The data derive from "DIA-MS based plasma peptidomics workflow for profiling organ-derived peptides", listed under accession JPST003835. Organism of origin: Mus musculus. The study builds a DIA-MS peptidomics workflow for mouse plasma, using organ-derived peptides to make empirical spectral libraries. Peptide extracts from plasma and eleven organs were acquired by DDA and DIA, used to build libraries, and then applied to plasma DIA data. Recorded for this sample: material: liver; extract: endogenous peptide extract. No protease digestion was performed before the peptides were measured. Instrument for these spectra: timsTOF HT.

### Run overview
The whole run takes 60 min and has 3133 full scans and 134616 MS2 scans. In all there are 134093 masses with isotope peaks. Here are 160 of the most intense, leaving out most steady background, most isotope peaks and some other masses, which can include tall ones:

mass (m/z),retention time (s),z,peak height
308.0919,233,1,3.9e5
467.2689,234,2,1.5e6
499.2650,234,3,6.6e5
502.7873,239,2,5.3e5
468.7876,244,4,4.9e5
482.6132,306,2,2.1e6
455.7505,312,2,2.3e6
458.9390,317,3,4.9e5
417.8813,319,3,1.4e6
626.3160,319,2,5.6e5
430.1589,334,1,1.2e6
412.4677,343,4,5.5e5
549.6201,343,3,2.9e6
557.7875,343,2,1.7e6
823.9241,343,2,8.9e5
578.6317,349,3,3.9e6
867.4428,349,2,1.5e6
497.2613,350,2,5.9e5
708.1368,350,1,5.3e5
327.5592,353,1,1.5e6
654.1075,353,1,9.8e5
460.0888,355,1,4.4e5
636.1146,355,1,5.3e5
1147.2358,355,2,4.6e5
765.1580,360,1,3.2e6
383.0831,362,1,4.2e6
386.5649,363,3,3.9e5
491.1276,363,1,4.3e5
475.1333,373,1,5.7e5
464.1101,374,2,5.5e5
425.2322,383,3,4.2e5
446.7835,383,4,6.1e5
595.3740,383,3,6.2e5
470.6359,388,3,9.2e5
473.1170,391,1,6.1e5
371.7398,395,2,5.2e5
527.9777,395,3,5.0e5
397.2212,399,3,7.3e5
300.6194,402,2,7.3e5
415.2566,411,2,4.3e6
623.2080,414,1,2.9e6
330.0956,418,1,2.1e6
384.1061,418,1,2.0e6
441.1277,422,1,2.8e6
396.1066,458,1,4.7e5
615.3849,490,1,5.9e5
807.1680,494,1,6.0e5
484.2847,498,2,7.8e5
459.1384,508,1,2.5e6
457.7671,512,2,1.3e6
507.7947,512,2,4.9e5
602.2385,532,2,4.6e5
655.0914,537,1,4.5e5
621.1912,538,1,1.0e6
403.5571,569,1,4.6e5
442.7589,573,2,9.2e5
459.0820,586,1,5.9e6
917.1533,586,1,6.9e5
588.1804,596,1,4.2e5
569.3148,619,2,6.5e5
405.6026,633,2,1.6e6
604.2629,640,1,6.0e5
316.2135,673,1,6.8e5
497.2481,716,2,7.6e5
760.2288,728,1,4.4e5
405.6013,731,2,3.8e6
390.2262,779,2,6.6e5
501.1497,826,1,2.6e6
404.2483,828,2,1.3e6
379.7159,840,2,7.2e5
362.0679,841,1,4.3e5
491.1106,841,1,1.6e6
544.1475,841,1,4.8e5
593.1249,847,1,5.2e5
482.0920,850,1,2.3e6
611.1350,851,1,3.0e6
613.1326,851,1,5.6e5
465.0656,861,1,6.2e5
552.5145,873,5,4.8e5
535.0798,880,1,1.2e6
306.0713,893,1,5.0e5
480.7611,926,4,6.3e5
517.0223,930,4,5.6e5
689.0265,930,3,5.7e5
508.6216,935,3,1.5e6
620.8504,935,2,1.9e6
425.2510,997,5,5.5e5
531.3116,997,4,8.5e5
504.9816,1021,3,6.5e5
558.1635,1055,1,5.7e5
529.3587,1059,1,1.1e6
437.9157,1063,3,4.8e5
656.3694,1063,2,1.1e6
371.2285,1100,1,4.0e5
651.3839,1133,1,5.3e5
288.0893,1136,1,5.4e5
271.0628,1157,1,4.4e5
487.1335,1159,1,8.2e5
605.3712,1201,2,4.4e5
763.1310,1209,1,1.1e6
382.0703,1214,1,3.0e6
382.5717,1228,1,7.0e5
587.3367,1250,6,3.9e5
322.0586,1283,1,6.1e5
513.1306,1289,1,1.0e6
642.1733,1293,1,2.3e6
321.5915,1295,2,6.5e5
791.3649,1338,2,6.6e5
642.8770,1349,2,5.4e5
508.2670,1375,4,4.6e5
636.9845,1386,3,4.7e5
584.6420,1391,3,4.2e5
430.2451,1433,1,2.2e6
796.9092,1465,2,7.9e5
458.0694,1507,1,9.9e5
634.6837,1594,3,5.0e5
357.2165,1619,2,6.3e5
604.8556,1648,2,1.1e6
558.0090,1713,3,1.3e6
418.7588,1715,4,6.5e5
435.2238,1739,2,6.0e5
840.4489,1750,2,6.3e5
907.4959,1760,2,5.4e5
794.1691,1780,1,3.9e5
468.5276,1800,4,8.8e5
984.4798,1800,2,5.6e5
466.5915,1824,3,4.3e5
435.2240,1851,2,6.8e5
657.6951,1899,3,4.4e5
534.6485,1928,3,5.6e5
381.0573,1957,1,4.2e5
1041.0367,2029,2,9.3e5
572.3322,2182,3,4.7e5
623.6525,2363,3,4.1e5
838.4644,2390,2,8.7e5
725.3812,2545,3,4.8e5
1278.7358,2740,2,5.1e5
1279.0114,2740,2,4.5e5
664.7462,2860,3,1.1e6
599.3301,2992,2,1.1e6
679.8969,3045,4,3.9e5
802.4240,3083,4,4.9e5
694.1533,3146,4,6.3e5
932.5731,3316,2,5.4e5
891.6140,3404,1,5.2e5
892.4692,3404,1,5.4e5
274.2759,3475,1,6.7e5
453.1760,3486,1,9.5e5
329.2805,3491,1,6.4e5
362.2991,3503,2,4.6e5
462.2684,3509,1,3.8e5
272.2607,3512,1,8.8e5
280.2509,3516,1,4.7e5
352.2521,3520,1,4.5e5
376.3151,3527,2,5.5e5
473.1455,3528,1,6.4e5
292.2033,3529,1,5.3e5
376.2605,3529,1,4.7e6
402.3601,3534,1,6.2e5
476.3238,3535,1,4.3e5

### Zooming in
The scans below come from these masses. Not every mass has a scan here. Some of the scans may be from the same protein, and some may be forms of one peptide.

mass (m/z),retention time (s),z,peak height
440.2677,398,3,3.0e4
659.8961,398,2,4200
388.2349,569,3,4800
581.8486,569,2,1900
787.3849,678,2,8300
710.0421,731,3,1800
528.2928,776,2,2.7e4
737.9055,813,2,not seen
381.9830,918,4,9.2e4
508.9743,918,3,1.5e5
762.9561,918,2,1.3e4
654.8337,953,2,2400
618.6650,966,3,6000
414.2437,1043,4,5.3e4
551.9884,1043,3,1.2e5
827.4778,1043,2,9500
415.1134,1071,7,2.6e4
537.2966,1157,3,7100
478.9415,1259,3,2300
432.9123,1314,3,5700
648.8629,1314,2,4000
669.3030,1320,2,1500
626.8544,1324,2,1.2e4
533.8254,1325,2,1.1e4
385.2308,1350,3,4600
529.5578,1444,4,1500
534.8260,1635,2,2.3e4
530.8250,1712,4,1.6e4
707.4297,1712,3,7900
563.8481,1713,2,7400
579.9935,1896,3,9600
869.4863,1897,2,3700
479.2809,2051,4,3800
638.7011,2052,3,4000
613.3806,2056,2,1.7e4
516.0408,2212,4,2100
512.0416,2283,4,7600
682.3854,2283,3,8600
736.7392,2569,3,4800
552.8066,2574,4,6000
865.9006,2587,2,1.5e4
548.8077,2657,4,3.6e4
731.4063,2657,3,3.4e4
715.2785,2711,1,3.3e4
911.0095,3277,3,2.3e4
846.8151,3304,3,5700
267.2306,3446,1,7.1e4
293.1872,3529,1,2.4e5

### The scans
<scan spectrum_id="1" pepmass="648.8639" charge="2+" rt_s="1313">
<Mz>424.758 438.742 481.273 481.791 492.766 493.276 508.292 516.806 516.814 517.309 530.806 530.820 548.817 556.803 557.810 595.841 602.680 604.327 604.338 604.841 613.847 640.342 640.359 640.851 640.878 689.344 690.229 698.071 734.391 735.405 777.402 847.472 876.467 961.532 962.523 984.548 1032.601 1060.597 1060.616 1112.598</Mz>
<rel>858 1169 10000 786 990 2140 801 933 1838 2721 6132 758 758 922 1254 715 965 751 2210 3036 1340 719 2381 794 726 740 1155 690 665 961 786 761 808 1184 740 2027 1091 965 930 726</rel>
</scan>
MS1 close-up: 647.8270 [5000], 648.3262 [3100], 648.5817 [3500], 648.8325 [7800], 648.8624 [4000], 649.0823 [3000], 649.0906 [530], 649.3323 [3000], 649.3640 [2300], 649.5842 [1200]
Leading candidate: ALGAHLRQNVFA [99%]
Source protein: C-1-tetrahydrofolate synthase, cytoplasmic (Mthfd1, Q922D8)
What each peak is: b9++ = 481.273, b10++ = 530.806, y11-NH3++ = 604.841, b11++ = 604.338, y8 = 984.548, b9 = 961.532, a10 = 1032.601, y8++ = 492.766, b10 = 1060.597, y10++ = 556.803, y7 = 847.472, y10 = 1112.598, p-NH3++ = 640.342, y6 = 734.391

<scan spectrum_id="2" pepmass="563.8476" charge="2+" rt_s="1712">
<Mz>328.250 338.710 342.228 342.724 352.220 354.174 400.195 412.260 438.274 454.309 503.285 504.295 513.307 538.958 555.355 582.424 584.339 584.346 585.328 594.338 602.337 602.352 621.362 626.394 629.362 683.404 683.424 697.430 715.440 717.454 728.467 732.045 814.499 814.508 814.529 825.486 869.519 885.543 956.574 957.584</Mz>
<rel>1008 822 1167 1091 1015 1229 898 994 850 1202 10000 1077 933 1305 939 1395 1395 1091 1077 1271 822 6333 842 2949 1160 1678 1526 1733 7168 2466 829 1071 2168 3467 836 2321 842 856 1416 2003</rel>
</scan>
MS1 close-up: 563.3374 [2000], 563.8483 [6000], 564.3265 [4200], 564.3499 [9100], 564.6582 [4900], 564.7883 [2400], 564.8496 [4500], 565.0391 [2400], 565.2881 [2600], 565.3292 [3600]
Leading candidate: AVAAVIVKDQL [99%]
Source protein: Aldehyde dehydrogenase family 3 member A2 (Aldh3a2, P47740)
What each peak is: y4 = 503.285, y6 = 715.440, y5 = 602.352, y7 = 814.499, y6-H2O = 697.430, y9 = 956.574, y5-H2O = 584.339, y5-NH3 = 585.328, b5 = 412.260, y8 = 885.543

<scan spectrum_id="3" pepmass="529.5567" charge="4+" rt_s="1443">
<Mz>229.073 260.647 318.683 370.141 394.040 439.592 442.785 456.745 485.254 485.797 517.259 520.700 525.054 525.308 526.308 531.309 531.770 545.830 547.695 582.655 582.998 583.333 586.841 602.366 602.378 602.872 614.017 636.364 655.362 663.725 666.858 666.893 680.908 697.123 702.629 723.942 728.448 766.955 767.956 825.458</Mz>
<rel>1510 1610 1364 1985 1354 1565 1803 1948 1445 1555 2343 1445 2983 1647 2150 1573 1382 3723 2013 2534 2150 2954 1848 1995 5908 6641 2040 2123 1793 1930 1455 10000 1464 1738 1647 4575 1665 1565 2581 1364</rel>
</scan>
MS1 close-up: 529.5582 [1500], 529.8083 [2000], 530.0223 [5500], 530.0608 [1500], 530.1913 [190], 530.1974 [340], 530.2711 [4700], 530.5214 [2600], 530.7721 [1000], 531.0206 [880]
Leading candidate: KKNPDSLELIRSKAGRVFG [60%]
Source protein: Argininosuccinate lyase (Asl, Q91YI0), if the peptide is right
What each peak is: y12++ = 666.893, y10++ = 545.830, p-H2O++++ = 525.054, y11++ = 602.366, b8++ = 456.745, p-H2O++++ 13C = 525.308, y14++ = 766.955

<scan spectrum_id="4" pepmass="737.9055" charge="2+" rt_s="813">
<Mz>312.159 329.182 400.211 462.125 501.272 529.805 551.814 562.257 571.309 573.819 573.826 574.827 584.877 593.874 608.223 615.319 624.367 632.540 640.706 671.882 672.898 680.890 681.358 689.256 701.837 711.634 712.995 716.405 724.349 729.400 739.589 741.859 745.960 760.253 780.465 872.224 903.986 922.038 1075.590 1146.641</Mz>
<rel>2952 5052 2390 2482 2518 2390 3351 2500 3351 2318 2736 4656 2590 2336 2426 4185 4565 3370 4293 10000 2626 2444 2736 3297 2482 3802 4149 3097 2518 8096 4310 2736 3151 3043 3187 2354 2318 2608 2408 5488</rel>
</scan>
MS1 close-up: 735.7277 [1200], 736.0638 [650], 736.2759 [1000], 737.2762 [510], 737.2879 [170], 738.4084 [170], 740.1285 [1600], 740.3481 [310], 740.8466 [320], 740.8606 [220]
Leading candidate: LVVGPRSAHGTAPVN [85%]
Source protein: Serine/arginine repetitive matrix protein 2 (Srrm2, Q8BTI8)
What each peak is: b14++ = 671.882, p-NH3++ = 729.400, b12 = 1146.641, y3 = 329.182, b8 = 780.465, y3-NH3 = 312.159, y14++ = 681.358, y5 = 501.272, b11 = 1075.590, y4 = 400.211, b12++ = 573.819

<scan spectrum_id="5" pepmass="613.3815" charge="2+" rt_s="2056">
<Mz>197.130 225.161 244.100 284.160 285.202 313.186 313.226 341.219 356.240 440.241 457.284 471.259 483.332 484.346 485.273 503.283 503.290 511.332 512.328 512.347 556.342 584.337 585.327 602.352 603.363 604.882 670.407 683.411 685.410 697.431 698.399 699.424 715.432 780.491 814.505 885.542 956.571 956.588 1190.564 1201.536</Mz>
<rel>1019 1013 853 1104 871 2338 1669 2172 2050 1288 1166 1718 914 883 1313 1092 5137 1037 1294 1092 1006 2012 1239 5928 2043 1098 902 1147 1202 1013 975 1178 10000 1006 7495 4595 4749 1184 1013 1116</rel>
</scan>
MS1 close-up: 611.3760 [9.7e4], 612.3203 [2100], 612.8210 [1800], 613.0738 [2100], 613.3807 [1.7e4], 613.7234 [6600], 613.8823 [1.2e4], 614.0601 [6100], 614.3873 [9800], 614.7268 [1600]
Relative to scan 2, the neutral mass is about 99.07 Da heavier. Shared peaks include scan 2's y4, y5, y6, y7, y8 and y9.
Leading candidate: VAVAAVIVKDQL [99%]
Source protein: Aldehyde dehydrogenase family 3 member A2 (Aldh3a2, P47740)
What each peak is: y6 = 715.432, y7 = 814.505, y5 = 602.352, y9 = 956.571, y8 = 885.542, int(AVAA) = 313.186, b4 = 341.219, y5-H2O = 584.337, int(VKDQ) = 471.259, a4 = 313.226, y4-H2O = 485.273, y5-NH3 = 585.327, y4 = 503.283, y6-H2O = 697.431

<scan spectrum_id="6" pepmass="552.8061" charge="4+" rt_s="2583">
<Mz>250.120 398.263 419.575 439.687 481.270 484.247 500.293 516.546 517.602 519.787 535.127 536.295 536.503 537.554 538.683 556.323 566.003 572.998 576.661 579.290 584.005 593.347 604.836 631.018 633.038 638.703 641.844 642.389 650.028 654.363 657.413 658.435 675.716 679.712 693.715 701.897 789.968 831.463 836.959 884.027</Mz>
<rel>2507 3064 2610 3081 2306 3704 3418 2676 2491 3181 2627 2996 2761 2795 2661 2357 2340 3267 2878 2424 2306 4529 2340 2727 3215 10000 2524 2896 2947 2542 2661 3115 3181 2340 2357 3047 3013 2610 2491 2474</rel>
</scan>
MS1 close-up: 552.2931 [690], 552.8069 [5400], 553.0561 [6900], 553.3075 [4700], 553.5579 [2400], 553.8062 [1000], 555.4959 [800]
Leading candidate: FM[Oxidation]FLEQLRKHFGIKVPTT [90%]
Source protein: Mitochondrial dicarboxylate carrier (Slc25a10, Q9QZD8)
What each peak is: y16+++ = 638.703, y9++ = 500.293, y11++ = 642.389, b15+++ = 631.018, b12+++ = 517.602, y15++ = 884.027

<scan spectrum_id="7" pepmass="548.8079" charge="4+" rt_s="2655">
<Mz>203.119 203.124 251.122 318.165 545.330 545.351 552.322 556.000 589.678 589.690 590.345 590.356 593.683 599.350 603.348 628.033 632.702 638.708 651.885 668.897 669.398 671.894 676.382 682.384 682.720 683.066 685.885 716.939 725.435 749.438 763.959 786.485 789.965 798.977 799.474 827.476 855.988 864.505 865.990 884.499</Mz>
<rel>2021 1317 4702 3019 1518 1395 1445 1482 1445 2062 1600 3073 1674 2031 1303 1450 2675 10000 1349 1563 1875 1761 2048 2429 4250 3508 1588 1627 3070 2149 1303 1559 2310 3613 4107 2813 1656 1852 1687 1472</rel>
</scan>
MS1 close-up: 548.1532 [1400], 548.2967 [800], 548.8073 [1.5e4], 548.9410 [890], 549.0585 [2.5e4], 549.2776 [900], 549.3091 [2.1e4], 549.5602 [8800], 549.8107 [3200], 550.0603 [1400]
Leading candidate: FMFLEQLRKHFGIKVPTT [90%]
Source protein: Mitochondrial dicarboxylate carrier (Slc25a10, Q9QZD8)
What each peak is: y16+++ = 638.708, a2 = 251.122, y17+++ 13C = 682.720, y3 = 318.165, y14++ = 827.476, y17+++ = 682.384, y5 = 545.330, y15+++ = 589.678

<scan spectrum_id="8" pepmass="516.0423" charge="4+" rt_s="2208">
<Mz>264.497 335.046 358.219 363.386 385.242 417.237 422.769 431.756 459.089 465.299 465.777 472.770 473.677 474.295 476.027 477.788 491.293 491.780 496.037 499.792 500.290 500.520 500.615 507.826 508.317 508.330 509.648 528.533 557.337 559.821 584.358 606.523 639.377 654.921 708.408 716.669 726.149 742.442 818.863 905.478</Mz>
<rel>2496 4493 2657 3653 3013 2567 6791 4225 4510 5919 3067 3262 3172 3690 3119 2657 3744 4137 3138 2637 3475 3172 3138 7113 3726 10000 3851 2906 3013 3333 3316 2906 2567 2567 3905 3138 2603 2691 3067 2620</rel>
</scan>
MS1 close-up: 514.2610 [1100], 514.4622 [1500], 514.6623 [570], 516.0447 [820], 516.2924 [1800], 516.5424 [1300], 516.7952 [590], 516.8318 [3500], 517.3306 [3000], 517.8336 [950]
Leading candidate: M[Oxidation]FLEQLRKHFGIKVPTT [90%]
Source protein: Mitochondrial dicarboxylate carrier (Slc25a10, Q9QZD8)
What each peak is: y8++ = 431.756, y9-NH3++ = 491.780, y9++ = 500.290, y7++ = 358.219, y4 = 417.237

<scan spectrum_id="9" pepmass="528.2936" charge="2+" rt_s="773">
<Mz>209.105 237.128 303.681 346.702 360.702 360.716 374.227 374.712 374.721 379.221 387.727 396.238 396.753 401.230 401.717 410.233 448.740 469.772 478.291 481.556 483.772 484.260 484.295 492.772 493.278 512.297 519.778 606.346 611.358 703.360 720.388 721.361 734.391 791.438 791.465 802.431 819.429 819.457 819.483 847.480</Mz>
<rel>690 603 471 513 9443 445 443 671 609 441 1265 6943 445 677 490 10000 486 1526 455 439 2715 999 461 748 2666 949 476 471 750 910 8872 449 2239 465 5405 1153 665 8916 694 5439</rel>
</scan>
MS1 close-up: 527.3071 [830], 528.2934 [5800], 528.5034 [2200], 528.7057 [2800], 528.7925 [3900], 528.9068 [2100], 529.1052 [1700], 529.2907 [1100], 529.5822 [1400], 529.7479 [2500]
Against scan 1, this peptide measures about 241.14 Da lighter. Recurring here: scan 1's y6, y7 and y8++. Moved by the same mass, divided by the ion's charge: that scan's b9 to 720.388 (b6 here), b9++ to 360.702 (b6++ here), b10 to 819.457 (b7 here), b10++ to 410.233 (b7++ here), b11++ to 483.772 (b8++ here).
Leading candidate: AHLRQNVFA [99%]
Source protein: C-1-tetrahydrofolate synthase, cytoplasmic (Mthfd1, Q922D8)
What each peak is: b7++ = 410.233, b6++ = 360.702, b7 = 819.457, b6 = 720.388, y7 = 847.480, a7 = 791.465, b8++ = 483.772, y6 = 734.391, b7-NH3 = 802.431, y8-NH3++ = 484.260, int(LRQN) = 512.297, b6-NH3 = 703.360, y8++ = 492.772, b2 = 209.105, b7-H2O++ = 401.230, y2 = 237.128, b7-NH3++ = 401.717, p-NH3++ = 519.778, b5++ = 303.681, b5 = 606.346, b4 = 478.291

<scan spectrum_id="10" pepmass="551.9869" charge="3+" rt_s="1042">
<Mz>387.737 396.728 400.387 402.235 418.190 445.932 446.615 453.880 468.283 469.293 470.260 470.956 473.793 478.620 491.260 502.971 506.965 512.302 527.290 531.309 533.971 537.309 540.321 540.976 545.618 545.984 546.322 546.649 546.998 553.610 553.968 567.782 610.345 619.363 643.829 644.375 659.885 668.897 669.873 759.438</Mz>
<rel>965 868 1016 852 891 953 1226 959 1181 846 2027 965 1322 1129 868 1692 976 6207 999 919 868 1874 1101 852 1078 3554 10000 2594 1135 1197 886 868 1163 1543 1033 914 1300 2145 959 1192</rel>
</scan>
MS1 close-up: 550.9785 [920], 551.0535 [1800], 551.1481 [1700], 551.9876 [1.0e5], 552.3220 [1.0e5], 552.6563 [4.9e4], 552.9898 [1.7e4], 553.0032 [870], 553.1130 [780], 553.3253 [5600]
Leading candidate: EQLRKHFGIKVPTT [90%]
Source protein: Mitochondrial dicarboxylate carrier (Slc25a10, Q9QZD8)
What each peak is: p-H2O+++ = 545.984, b11++ = 668.897, b7++ = 470.260, b10++ = 619.363, b11-H2O++ = 659.885, b13-NH3++ = 759.438, b4 = 527.290, b6++ = 396.728

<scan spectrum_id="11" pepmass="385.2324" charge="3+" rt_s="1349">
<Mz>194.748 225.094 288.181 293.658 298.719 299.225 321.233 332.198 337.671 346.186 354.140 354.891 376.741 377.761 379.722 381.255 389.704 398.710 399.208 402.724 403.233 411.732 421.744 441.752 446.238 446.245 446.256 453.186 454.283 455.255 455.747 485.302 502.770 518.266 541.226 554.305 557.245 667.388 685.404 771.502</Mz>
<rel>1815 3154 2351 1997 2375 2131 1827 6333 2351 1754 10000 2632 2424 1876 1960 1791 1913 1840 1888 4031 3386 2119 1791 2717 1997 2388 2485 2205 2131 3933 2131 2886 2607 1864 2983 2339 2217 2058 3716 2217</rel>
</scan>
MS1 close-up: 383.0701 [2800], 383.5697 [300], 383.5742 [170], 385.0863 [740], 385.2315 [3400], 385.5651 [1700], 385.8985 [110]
Leading candidate: SHEWKKLIL [75%]
Source protein: Ribonuclease T2-B (Rnaset2b, C0HKG6), if the peptide is right
What each peak is: b3 = 354.140, b7++ = 455.255, b2 = 225.094, b7-H2O++ = 446.245, int(HEW) = 453.186, y5-NH3++ = 299.225, b6-H2O++ = 389.704, b6++ 13C = 399.208, b6++ = 398.710

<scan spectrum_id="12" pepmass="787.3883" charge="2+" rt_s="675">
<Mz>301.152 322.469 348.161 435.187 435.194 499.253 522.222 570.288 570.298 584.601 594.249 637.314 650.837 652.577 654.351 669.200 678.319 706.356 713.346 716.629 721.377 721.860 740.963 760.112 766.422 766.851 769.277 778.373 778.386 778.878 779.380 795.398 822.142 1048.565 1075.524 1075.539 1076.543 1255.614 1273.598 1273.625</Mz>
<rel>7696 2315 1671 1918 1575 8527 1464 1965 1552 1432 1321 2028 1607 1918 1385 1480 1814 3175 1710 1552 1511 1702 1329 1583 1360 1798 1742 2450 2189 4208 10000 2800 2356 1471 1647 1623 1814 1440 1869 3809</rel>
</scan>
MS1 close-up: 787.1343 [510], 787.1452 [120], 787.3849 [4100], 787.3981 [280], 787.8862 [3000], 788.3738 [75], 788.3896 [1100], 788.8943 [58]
Leading candidate: YPSSSRTPQAPTPAN [99%]
Source protein: Serine/arginine repetitive matrix protein 2 (Srrm2, Q8BTI8)
What each peak is: b7 = 779.380, y5 = 499.253, y3 = 301.152, p-NH3++ = 778.878, b12 = 1273.625, y8 = 795.398, p-H2O++ = 778.373, b12++ = 637.314, y6 = 570.288, b4 = 435.187, b6 = 678.319, b3 = 348.161, b10 = 1075.524, y11++ = 570.298, b5 = 522.222, b12-H2O = 1255.614

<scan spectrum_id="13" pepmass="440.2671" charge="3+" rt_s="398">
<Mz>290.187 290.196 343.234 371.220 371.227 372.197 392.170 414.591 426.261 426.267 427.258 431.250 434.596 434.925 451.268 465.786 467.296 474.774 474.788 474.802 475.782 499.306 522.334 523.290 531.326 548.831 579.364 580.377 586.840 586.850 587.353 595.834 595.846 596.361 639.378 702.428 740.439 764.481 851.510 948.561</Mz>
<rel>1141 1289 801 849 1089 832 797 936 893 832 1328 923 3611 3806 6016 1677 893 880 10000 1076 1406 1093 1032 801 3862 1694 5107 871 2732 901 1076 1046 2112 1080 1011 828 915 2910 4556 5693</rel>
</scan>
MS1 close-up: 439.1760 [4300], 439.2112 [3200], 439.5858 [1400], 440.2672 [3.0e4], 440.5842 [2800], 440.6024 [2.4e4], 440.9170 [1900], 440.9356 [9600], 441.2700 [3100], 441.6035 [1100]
Leading candidate: KELPSGKKYLR [99%]
Source protein: Peroxiredoxin-6 (Prdx6, O08709)
What each peak is: y8++ = 474.788, y3 = 451.268, y8 = 948.561, y4 = 579.364, y7 = 851.510, y9++ = 531.326, p-NH3+++ = 434.596, y6 = 764.481, y10-H2O++ = 586.840, y10++ = 595.846, y8-H2O++ = 465.786, y4++ = 290.187, b3 = 371.227, b7 = 740.439, y7++ = 426.261, a3 = 343.234

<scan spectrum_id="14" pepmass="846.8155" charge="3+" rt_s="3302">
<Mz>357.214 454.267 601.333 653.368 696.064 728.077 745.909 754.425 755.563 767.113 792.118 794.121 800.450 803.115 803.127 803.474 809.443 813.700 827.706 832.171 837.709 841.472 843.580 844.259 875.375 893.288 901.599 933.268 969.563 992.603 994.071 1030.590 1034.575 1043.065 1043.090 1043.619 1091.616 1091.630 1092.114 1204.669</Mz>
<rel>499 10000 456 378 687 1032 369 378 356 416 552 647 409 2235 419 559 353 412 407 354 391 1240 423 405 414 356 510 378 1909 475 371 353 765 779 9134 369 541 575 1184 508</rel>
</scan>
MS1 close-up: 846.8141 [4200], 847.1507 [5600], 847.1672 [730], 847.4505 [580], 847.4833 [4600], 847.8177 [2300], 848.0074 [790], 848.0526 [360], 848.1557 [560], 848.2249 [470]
Leading candidate: VAQDTKNILEKILRDSIFPPQI [60%]
Source protein: Immunity-related GTPase family M protein 1 (Irgm1, Q60766), if the peptide is right
What each peak is: y4 = 454.267, b18++ = 1043.090, b17++ = 969.563, b19++ 13C = 1092.114, b18-NH3++ = 1034.575, b14-NH3++ = 803.474, b19++ = 1091.616, y3 = 357.214, y5 = 601.333

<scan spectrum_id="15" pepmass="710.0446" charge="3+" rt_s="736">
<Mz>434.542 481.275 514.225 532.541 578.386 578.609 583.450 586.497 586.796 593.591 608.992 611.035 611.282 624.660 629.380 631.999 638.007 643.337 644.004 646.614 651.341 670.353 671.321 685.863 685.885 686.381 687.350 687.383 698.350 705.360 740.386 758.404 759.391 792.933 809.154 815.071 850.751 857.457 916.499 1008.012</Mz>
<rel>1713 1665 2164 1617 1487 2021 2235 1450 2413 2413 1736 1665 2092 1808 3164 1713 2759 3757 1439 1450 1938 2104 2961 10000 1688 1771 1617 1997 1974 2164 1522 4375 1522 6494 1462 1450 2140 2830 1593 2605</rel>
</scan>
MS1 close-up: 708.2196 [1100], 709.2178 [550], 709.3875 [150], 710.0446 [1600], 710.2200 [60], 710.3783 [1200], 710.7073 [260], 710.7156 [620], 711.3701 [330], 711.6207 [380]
Leading candidate: ISSQQTIPPSAKYGGRHTVT [60%]
Source protein: Isocitrate dehydrogenase [NAD] subunit gamma 1, mitochondrial (Idh3g, P70404), if the peptide is right
What each peak is: y13++ = 685.863, y15++ = 792.933, b7 = 758.404, y18+++ = 643.337, y19++ = 1008.012, y6 = 670.353, int(PPSAK) = 481.275, b7-H2O = 740.386

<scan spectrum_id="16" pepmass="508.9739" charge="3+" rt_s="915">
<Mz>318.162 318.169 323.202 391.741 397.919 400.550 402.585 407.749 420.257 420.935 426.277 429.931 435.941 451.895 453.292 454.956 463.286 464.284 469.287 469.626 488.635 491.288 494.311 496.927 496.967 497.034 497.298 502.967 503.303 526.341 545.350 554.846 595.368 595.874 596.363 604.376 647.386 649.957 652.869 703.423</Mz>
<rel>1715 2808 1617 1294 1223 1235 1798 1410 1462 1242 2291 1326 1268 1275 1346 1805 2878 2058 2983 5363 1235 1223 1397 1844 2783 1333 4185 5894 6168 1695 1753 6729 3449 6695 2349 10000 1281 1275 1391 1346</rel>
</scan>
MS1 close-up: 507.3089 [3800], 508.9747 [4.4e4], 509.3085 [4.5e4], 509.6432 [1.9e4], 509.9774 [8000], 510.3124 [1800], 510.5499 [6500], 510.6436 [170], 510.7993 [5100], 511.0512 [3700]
Leading candidate: QLRKHFGIKVPTT [90%]
Source protein: Mitochondrial dicarboxylate carrier (Slc25a10, Q9QZD8)
What each peak is: b10++ = 604.376, b9++ = 554.846, p-NH3+++ = 503.303, p-H2O+++ = 502.967, b10-H2O++ = 595.368, y3 = 318.169, b4 = 526.341, b5-H2O++ = 323.202, b12++ = 703.423, y9-H2O++ = 491.288

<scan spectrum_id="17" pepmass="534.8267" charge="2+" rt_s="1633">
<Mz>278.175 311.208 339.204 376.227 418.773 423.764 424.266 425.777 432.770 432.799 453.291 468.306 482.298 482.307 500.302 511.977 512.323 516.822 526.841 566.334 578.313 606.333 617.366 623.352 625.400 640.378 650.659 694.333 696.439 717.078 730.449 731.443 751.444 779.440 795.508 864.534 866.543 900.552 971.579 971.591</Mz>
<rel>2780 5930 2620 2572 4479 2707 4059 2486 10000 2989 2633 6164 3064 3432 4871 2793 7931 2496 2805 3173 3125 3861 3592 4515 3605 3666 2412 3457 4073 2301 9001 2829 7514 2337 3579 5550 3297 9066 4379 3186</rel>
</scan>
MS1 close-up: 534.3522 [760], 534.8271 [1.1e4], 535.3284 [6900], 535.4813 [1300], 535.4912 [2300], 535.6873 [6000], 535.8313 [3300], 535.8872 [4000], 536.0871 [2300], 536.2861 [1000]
Leading candidate: PAGILNGKLVS [99%]
Source protein: C-1-tetrahydrofolate synthase, cytoplasmic (Mthfd1, Q922D8)
What each peak is: b9++ = 432.770, y9 = 900.552, y7 = 730.449, b8 = 751.444, a4 = 311.208, b9 = 864.534, b7 = 623.352, b7-NH3 = 606.333, y6 = 617.366, b10++ = 482.307, y10 = 971.591, b6 = 566.334, b9-H2O++ = 423.764, b4 = 339.204, b8++ = 376.227

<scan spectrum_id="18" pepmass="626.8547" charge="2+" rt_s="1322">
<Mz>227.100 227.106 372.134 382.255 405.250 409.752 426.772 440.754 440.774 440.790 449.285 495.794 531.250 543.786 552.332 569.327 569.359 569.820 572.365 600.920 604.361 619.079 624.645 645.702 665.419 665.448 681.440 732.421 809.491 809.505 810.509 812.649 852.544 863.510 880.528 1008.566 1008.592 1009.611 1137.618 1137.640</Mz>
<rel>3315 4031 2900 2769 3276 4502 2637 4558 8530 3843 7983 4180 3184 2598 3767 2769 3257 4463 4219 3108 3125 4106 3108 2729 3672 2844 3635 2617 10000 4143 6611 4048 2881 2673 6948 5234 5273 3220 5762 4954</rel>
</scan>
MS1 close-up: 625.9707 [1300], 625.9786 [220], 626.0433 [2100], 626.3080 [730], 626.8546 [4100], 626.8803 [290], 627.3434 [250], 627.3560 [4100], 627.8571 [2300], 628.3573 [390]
Leading candidate: QVRALLQAQEP [99%]
Source protein: Argininosuccinate lyase (Asl, Q91YI0)
What each peak is: b8++ = 440.774, b8 = 880.528, b9 = 1008.592, y9-NH3 = 1008.566, b10 = 1137.640, b9-H2O++ = 495.794, b7 = 809.505, b6 = 681.440, y2-H2O = 227.100, b7++ = 405.250, a8 = 852.544, b10++ = 569.327, b8-NH3 = 863.510

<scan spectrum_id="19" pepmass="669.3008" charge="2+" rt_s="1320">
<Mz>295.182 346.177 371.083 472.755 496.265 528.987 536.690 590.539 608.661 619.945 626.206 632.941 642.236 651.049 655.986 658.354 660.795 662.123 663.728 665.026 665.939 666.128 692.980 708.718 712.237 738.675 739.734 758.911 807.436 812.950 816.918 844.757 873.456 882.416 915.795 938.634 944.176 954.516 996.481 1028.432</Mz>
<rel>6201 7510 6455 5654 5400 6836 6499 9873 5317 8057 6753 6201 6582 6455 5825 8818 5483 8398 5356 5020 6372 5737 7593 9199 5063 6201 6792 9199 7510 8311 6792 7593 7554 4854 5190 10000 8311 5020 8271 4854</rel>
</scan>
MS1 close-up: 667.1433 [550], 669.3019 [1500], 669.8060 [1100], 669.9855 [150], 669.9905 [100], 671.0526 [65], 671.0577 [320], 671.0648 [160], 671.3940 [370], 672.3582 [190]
Leading candidate: DPEGNESIWYK [90%]
Source protein: Dimethylglycine dehydrogenase, mitochondrial (Dmgdh, Q9DBT9)
What each peak is: y8 = 996.481, b6 = 642.236, p-NH3++ = 660.795, b7-NH3 = 712.237, b9 = 1028.432

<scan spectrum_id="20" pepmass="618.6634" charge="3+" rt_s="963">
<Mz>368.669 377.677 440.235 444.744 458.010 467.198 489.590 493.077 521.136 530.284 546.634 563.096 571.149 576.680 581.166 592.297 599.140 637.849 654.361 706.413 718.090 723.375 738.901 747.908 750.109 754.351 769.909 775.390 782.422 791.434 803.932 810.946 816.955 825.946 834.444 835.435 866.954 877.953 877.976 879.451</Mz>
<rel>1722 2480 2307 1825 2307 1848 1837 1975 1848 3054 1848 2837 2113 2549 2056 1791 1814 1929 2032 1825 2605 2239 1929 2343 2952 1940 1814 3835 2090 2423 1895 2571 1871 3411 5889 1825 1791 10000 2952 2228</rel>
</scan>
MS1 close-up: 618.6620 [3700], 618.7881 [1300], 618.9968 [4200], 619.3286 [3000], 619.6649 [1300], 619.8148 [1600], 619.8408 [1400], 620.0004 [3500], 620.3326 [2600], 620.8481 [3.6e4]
Leading candidate: VSSGGQHTVLLVKDQAQS [90%]
Source protein: Regulator of chromosome condensation (Rcc1, Q8VE37)
What each peak is: y17++ = 877.953, y16++ = 834.444, y7 = 775.390, b16++ = 810.946, b8++ = 377.677, y15-NH3++ = 782.422, b8 = 754.351, y8++ = 444.744, b8-H2O++ = 368.669

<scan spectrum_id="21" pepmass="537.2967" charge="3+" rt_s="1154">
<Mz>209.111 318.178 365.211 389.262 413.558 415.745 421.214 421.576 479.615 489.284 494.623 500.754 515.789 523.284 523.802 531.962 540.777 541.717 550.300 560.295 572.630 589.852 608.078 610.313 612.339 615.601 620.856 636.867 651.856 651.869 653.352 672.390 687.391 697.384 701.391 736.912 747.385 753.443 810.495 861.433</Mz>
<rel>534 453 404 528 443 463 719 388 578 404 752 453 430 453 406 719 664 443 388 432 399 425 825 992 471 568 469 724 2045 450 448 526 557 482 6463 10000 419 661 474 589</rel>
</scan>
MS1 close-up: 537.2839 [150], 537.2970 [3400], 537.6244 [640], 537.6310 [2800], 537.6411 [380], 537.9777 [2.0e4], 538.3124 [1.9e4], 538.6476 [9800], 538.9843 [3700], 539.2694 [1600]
Leading candidate: HAVALTRDSERLLE [90%]
Source protein: Argininosuccinate lyase (Asl, Q91YI0)
What each peak is: y13++ = 736.912, y12++ = 701.391, y11++ = 651.856, b11-NH3++ = 610.313, b10++ = 540.777, y7 = 861.433, y8-NH3++ = 500.754

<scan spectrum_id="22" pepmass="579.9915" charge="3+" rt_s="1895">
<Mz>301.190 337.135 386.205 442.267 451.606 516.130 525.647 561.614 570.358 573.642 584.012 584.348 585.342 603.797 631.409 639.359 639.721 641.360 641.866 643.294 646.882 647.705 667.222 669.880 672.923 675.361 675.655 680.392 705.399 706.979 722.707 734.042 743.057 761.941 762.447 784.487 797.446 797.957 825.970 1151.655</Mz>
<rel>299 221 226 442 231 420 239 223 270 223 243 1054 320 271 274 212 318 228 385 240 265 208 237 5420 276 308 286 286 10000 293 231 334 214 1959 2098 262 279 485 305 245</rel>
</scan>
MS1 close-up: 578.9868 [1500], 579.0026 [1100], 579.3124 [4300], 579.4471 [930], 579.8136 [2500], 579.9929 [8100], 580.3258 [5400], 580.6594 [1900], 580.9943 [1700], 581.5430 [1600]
Leading candidate: SGAIAGNPLGVDRELLR [90%]
Source protein: Argininosuccinate lyase (Asl, Q91YI0)
What each peak is: y13++ = 705.399, y12++ = 669.880, y14++ 13C = 762.447, y14++ = 761.941, y10++ = 584.348, y16++ = 825.970

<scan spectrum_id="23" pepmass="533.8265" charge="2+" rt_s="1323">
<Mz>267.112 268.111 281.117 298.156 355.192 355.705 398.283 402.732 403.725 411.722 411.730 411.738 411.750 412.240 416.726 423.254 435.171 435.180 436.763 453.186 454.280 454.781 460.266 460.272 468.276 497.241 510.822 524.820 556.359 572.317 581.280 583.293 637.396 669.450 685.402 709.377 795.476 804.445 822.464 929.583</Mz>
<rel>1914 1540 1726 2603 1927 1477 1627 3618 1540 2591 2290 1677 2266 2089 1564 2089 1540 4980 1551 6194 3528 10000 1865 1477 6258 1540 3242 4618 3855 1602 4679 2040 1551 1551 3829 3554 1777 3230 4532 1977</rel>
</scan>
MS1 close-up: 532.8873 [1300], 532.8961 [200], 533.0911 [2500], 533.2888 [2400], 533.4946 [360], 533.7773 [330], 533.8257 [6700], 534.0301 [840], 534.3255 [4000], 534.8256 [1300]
Leading candidate: HEWKKLIL [99%]
Source protein: Ribonuclease T2-B (Rnaset2b, C0HKG6)
What each peak is: b7++ = 468.276, b3 = 453.186, b3-H2O = 435.180, b4 = 581.280, p-H2O++ = 524.820, b6 = 822.464, int(WKKL) = 556.359, b6-H2O++ = 402.732, b5 = 709.377, b6-H2O = 804.445, y7 = 929.583, b5++ = 355.192, b2 = 267.112, b6++ = 411.738, int(EWKK) = 572.317

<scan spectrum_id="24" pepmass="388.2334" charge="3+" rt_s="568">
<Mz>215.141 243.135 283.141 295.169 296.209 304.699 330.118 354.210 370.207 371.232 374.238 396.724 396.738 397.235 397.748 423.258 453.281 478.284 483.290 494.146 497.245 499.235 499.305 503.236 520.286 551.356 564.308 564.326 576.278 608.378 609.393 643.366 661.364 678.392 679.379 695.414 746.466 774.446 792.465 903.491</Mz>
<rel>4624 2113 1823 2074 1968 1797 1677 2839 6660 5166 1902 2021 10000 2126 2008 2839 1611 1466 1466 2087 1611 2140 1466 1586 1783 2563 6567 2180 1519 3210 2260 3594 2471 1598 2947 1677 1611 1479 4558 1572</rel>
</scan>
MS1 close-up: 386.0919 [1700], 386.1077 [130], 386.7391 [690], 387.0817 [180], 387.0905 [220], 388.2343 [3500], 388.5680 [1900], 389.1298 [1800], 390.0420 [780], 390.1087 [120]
Compared with scan 13, the neutral mass is about 156.10 Da lighter. Recurring here: scan 13's b3. Moved by the same mass: scan 13's y3 to 295.169 (y2 here), y4 to 423.258 (y3 here), y6 to 608.378 (y5 here), y7 to 695.414 (y6 here), y8 to 792.465 (y7 here).
Leading candidate: KELPSGKKYL [99%]
Source protein: Peroxiredoxin-6 (Prdx6, O08709)
What each peak is: y7++ = 396.738, b3 = 371.232, y7 = 792.465, y5 = 608.378, b3-NH3 = 354.210, y3 = 423.258, y4 = 551.356, y2 = 295.169, y5++ = 304.699, y6 = 695.414, y8++ = 453.281, y6-NH3 = 678.392, y7-H2O = 774.446

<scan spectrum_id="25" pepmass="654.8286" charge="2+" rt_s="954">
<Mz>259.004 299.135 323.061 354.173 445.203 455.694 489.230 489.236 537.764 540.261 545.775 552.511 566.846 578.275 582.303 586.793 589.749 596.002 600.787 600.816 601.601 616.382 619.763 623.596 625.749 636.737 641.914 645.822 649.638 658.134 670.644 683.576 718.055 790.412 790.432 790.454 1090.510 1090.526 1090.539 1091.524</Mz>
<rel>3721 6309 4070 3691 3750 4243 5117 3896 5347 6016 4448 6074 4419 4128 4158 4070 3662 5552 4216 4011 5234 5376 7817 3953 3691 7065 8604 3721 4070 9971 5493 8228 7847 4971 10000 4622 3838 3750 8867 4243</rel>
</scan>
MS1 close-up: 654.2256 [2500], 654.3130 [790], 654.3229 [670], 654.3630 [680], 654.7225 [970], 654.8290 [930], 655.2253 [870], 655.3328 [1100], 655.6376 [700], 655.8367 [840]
Leading candidate: SGATMASSRGALVT [90%]
Source protein: Mitochondrial dicarboxylate carrier (Slc25a10, Q9QZD8)
What each peak is: y8 = 790.432, b4-H2O = 299.135, y6 = 616.382, b11++ = 489.230, b12++ = 545.775, b12 13C = 1091.524, b13-NH3++ = 586.793, b10-NH3++ = 445.203, b12 = 1090.526, p-H2O++ = 645.822

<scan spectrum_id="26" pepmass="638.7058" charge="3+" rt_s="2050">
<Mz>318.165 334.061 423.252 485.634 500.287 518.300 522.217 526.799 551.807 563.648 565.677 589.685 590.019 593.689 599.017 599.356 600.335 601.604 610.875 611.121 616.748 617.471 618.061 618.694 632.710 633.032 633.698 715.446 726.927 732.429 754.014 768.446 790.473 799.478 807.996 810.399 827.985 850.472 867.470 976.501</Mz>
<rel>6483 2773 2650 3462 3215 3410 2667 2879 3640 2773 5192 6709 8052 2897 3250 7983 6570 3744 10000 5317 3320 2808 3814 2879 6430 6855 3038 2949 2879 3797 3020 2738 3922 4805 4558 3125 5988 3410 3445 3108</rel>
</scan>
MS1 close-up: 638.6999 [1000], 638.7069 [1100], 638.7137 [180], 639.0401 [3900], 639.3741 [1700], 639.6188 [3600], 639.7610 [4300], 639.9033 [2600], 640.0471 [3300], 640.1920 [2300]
Leading candidate: FLEQLRKHFGIKVPTT [90%]
Source protein: Mitochondrial dicarboxylate carrier (Slc25a10, Q9QZD8)
What each peak is: p-NH3+++ = 633.032, b9++ = 600.335, y3 = 318.165, p-H2O+++ = 632.710, b13-NH3++ = 790.473, b8-NH3++ = 518.300, y9++ = 500.287, y7 = 715.446, b8++ = 526.799

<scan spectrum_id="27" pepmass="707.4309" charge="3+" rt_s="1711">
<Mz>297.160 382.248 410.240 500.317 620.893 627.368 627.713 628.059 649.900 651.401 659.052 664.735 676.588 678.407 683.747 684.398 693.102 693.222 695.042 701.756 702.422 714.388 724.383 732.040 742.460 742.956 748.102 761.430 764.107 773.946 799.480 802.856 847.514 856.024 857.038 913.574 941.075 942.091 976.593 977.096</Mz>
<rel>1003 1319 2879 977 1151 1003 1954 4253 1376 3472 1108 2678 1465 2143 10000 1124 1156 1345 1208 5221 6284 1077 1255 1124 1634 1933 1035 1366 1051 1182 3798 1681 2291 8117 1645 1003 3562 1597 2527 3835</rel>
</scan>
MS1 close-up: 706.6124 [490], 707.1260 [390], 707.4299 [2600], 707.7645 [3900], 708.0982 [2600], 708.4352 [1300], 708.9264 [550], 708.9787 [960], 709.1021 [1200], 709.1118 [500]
Leading candidate: APAGILNGKLVSAQIRDRLK [90%]
Source protein: C-1-tetrahydrofolate synthase, cytoplasmic (Mthfd1, Q922D8)
What each peak is: y19+++ = 683.747, y15++ = 856.024, p-NH3+++ = 701.756, y18++ 13C = 977.096, y14++ = 799.480, y17++ = 941.075, y18+++ = 651.401, b5 = 410.240, y18++ = 976.593, y15-NH3++ = 847.514, y13++ 13C = 742.956, y13++ = 742.460, y11++ = 649.900, a5 = 382.248, b4 = 297.160

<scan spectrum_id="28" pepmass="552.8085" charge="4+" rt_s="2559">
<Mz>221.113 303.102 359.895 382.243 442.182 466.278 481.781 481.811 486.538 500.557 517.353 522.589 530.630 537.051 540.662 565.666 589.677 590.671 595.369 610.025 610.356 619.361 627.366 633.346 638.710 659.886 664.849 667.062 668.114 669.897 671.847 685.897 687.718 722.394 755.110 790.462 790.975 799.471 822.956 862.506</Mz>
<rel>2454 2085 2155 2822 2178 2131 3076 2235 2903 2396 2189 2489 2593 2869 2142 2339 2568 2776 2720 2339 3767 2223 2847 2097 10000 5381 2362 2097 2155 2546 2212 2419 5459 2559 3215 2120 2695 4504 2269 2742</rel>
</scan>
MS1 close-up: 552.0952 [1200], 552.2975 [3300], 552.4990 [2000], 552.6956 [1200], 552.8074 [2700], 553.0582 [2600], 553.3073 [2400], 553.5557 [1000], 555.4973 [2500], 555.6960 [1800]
Compared with scan 7, this peptide measures about 16.00 Da heavier. Shared peaks include that scan's y15+++ and y16+++. Moved by the same mass, divided by the ion's charge: scan 7's y17+++ to 687.718.
Leading candidate: FM[Oxidation]FLEQLRKHFGIKVPTT [90%]
Source protein: Mitochondrial dicarboxylate carrier (Slc25a10, Q9QZD8)
What each peak is: y16+++ = 638.710, y17+++ = 687.718, y8 = 862.506, y15+++ = 589.677, y2 = 221.113, b10-H2O++ = 664.849, b3 = 442.182, y12+++ = 466.278

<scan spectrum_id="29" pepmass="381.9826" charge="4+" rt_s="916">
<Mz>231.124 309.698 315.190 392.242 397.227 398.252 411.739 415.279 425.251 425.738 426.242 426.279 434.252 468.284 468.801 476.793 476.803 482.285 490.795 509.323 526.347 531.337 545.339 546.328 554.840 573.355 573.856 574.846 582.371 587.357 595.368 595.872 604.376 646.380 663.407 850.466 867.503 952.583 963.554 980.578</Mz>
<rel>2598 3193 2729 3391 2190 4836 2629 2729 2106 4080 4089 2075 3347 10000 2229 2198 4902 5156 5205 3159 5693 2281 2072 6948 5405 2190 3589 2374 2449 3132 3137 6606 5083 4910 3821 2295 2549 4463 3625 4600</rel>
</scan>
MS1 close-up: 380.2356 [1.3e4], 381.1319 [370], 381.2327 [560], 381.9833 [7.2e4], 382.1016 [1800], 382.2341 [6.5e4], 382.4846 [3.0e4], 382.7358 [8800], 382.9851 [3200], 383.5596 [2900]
Same neutral mass as scan 16, at another charge and at about the same time. The peaks in common include scan 16's b4, b9++ and b10++.
Leading candidate: QLRKHFGIKVPTT [99%]
Source protein: Mitochondrial dicarboxylate carrier (Slc25a10, Q9QZD8)
What each peak is: b9-NH3++ = 546.328, b4 = 526.347, b9++ = 554.840, b8++ = 490.795, b8-NH3++ = 482.285, b10++ = 604.376, b5-NH3 = 646.380, b3 = 398.252, b8 = 980.578, a8 = 952.583, b7-NH3++ 13C = 426.242, b7-NH3++ = 425.738, b5 = 663.407, b8-NH3 = 963.554, b7++ = 434.252, b4-NH3 = 509.323, b10-H2O++ = 595.368, b7 = 867.503, b7-NH3 = 850.466, b6-NH3++ = 397.227, b7-H2O++ = 425.251

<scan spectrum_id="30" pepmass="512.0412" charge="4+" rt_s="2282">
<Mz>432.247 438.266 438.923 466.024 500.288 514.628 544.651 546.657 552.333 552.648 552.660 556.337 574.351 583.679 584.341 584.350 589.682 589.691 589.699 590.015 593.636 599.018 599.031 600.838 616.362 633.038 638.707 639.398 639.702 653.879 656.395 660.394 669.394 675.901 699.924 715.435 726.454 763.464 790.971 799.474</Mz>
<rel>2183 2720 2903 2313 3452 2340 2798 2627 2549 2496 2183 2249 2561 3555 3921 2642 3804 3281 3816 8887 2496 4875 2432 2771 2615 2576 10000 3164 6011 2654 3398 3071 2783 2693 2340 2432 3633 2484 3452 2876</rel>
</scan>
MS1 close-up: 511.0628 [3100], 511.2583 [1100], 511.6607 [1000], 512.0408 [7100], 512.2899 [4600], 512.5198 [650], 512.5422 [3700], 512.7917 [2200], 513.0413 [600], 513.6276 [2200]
Leading candidate: MFLEQLRKHFGIKVPTT [90%]
Source protein: Mitochondrial dicarboxylate carrier (Slc25a10, Q9QZD8)
What each peak is: y16+++ = 638.707, y15+++ = 589.682, y9++ = 500.288, y7 = 715.435

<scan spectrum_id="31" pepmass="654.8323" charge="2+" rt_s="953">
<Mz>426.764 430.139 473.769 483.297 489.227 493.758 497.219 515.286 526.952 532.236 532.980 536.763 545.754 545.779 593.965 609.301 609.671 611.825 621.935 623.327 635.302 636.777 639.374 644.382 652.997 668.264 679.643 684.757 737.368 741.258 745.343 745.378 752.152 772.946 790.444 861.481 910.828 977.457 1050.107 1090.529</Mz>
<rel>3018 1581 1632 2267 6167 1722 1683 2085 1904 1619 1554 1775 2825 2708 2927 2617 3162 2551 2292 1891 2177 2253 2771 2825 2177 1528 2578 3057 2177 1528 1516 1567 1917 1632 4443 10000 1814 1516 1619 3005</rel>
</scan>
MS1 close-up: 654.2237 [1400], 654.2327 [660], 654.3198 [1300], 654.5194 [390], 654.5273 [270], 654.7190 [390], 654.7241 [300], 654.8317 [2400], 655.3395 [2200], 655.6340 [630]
The same precursor as scan 25 and at about the same time. Shared peaks include scan 25's b11++, b12, b12++ and y8.
Leading candidate: SGATMASSRGALVT [90%]
Source protein: Mitochondrial dicarboxylate carrier (Slc25a10, Q9QZD8)
What each peak is: y9 = 861.481, b11++ = 489.227, y8 = 790.444, b12 = 1090.529, b12++ = 545.779, b12-H2O++ = 536.763, b11 = 977.457

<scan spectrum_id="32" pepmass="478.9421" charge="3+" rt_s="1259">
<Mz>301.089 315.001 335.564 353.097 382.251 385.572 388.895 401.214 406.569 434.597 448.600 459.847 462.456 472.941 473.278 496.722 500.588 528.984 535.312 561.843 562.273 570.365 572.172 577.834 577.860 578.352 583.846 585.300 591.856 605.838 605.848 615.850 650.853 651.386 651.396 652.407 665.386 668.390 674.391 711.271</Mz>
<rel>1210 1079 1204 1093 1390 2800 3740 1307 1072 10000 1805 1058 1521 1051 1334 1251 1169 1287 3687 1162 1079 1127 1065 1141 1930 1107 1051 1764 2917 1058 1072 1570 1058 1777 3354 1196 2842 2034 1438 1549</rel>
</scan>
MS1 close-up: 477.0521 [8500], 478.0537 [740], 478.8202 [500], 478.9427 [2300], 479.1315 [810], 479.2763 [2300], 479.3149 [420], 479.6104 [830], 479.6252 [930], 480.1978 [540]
Leading candidate: VAREESLRKLFS [90%]
Source protein: Mitochondrial dicarboxylate carrier (Slc25a10, Q9QZD8)
What each peak is: b9++ = 535.312, b10++ = 591.856, b11++ = 665.386, b5 = 585.300, y6++ = 382.251, p-H2O+++ 13C = 473.278, p-H2O+++ = 472.941

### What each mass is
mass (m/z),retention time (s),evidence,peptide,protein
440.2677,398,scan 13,KELPSGKKYLR,Prdx6
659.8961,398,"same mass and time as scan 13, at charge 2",KELPSGKKYLR,Prdx6
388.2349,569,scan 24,KELPSGKKYL,Prdx6
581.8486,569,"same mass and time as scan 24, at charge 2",KELPSGKKYL,Prdx6
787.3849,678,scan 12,YPSSSRTPQAPTPAN,Srrm2
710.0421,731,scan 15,ISSQQTIPPSAKYGGRHTVT (uncertain),"Idh3g, if the peptide is right"
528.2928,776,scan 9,AHLRQNVFA,Mthfd1
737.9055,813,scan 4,LVVGPRSAHGTAPVN,Srrm2
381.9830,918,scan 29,QLRKHFGIKVPTT,Slc25a10
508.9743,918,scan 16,QLRKHFGIKVPTT,Slc25a10
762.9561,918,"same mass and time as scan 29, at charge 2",QLRKHFGIKVPTT,Slc25a10
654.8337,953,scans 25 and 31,SGATMASSRGALVT,Slc25a10
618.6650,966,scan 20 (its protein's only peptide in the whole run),VSSGGQHTVLLVKDQAQS,Rcc1 (rests on one peptide)
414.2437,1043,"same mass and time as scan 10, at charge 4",EQLRKHFGIKVPTT,Slc25a10
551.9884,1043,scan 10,EQLRKHFGIKVPTT,Slc25a10
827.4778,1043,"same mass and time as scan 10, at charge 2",EQLRKHFGIKVPTT,Slc25a10
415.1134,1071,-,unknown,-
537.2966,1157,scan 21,HAVALTRDSERLLE,Asl
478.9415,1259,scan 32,VAREESLRKLFS,Slc25a10
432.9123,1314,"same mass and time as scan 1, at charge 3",ALGAHLRQNVFA,Mthfd1
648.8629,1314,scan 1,ALGAHLRQNVFA,Mthfd1
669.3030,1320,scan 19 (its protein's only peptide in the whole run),DPEGNESIWYK,Dmgdh (rests on one peptide)
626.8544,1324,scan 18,QVRALLQAQEP,Asl
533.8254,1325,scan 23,HEWKKLIL,Rnaset2b
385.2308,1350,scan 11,SHEWKKLIL (uncertain),"Rnaset2b, if the peptide is right"
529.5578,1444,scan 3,KKNPDSLELIRSKAGRVFG (uncertain),"Asl, if the peptide is right"
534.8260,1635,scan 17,PAGILNGKLVS,Mthfd1
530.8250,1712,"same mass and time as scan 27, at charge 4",APAGILNGKLVSAQIRDRLK,Mthfd1
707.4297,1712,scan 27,APAGILNGKLVSAQIRDRLK,Mthfd1
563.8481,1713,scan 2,AVAAVIVKDQL,Aldh3a2
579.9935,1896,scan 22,SGAIAGNPLGVDRELLR,Asl
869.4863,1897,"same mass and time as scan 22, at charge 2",SGAIAGNPLGVDRELLR,Asl
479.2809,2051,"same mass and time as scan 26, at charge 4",FLEQLRKHFGIKVPTT,Slc25a10
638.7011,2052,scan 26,FLEQLRKHFGIKVPTT,Slc25a10
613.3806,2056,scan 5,VAVAAVIVKDQL,Aldh3a2
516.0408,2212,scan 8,M[Oxidation]FLEQLRKHFGIKVPTT,Slc25a10
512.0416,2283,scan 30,MFLEQLRKHFGIKVPTT,Slc25a10
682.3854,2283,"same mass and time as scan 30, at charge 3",MFLEQLRKHFGIKVPTT,Slc25a10
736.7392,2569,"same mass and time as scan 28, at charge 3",FM[Oxidation]FLEQLRKHFGIKVPTT,Slc25a10
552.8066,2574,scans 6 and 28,FM[Oxidation]FLEQLRKHFGIKVPTT,Slc25a10
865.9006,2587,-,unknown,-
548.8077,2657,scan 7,FMFLEQLRKHFGIKVPTT,Slc25a10
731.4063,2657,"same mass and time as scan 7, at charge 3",FMFLEQLRKHFGIKVPTT,Slc25a10
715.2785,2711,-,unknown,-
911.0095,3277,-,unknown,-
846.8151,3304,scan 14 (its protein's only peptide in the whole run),VAQDTKNILEKILRDSIFPPQI (uncertain),"Irgm1, if the peptide is right (rests on one peptide)"
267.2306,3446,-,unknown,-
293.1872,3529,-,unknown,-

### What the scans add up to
- Scans 1, 9, 17 and 27: 4 peptides of C-1-tetrahydrofolate synthase, cytoplasmic (Mthfd1, Q922D8). These scans cover residues 2-21 and 396-407 of its 935 residues.
- Scans 2 and 5: 2 peptides of Aldehyde dehydrogenase family 3 member A2 (Aldh3a2, P47740). These scans cover residues 473-484 of its 484 residues.
- Scans 4 and 12: 2 peptides of Serine/arginine repetitive matrix protein 2 (Srrm2, Q8BTI8). These scans cover residues 2275-2304 of its 2703 residues.
- Scans 6, 7, 8, 10, 16, 25, 26, 28, 29, 30, 31 and 32: 7 peptides of Mitochondrial dicarboxylate carrier (Slc25a10, Q9QZD8). These scans cover residues 150-174 and 270-287 of its 287 residues.
- Scans 13 and 24: 2 peptides of Peroxiredoxin-6 (Prdx6, O08709). These scans cover residues 209-219 of its 224 residues.
- Scans 18, 21 and 22: 3 peptides of Argininosuccinate lyase (Asl, Q91YI0). These scans cover residues 176-189, 201-217 and 454-464 of its 464 residues. Scan 3 may belong here too.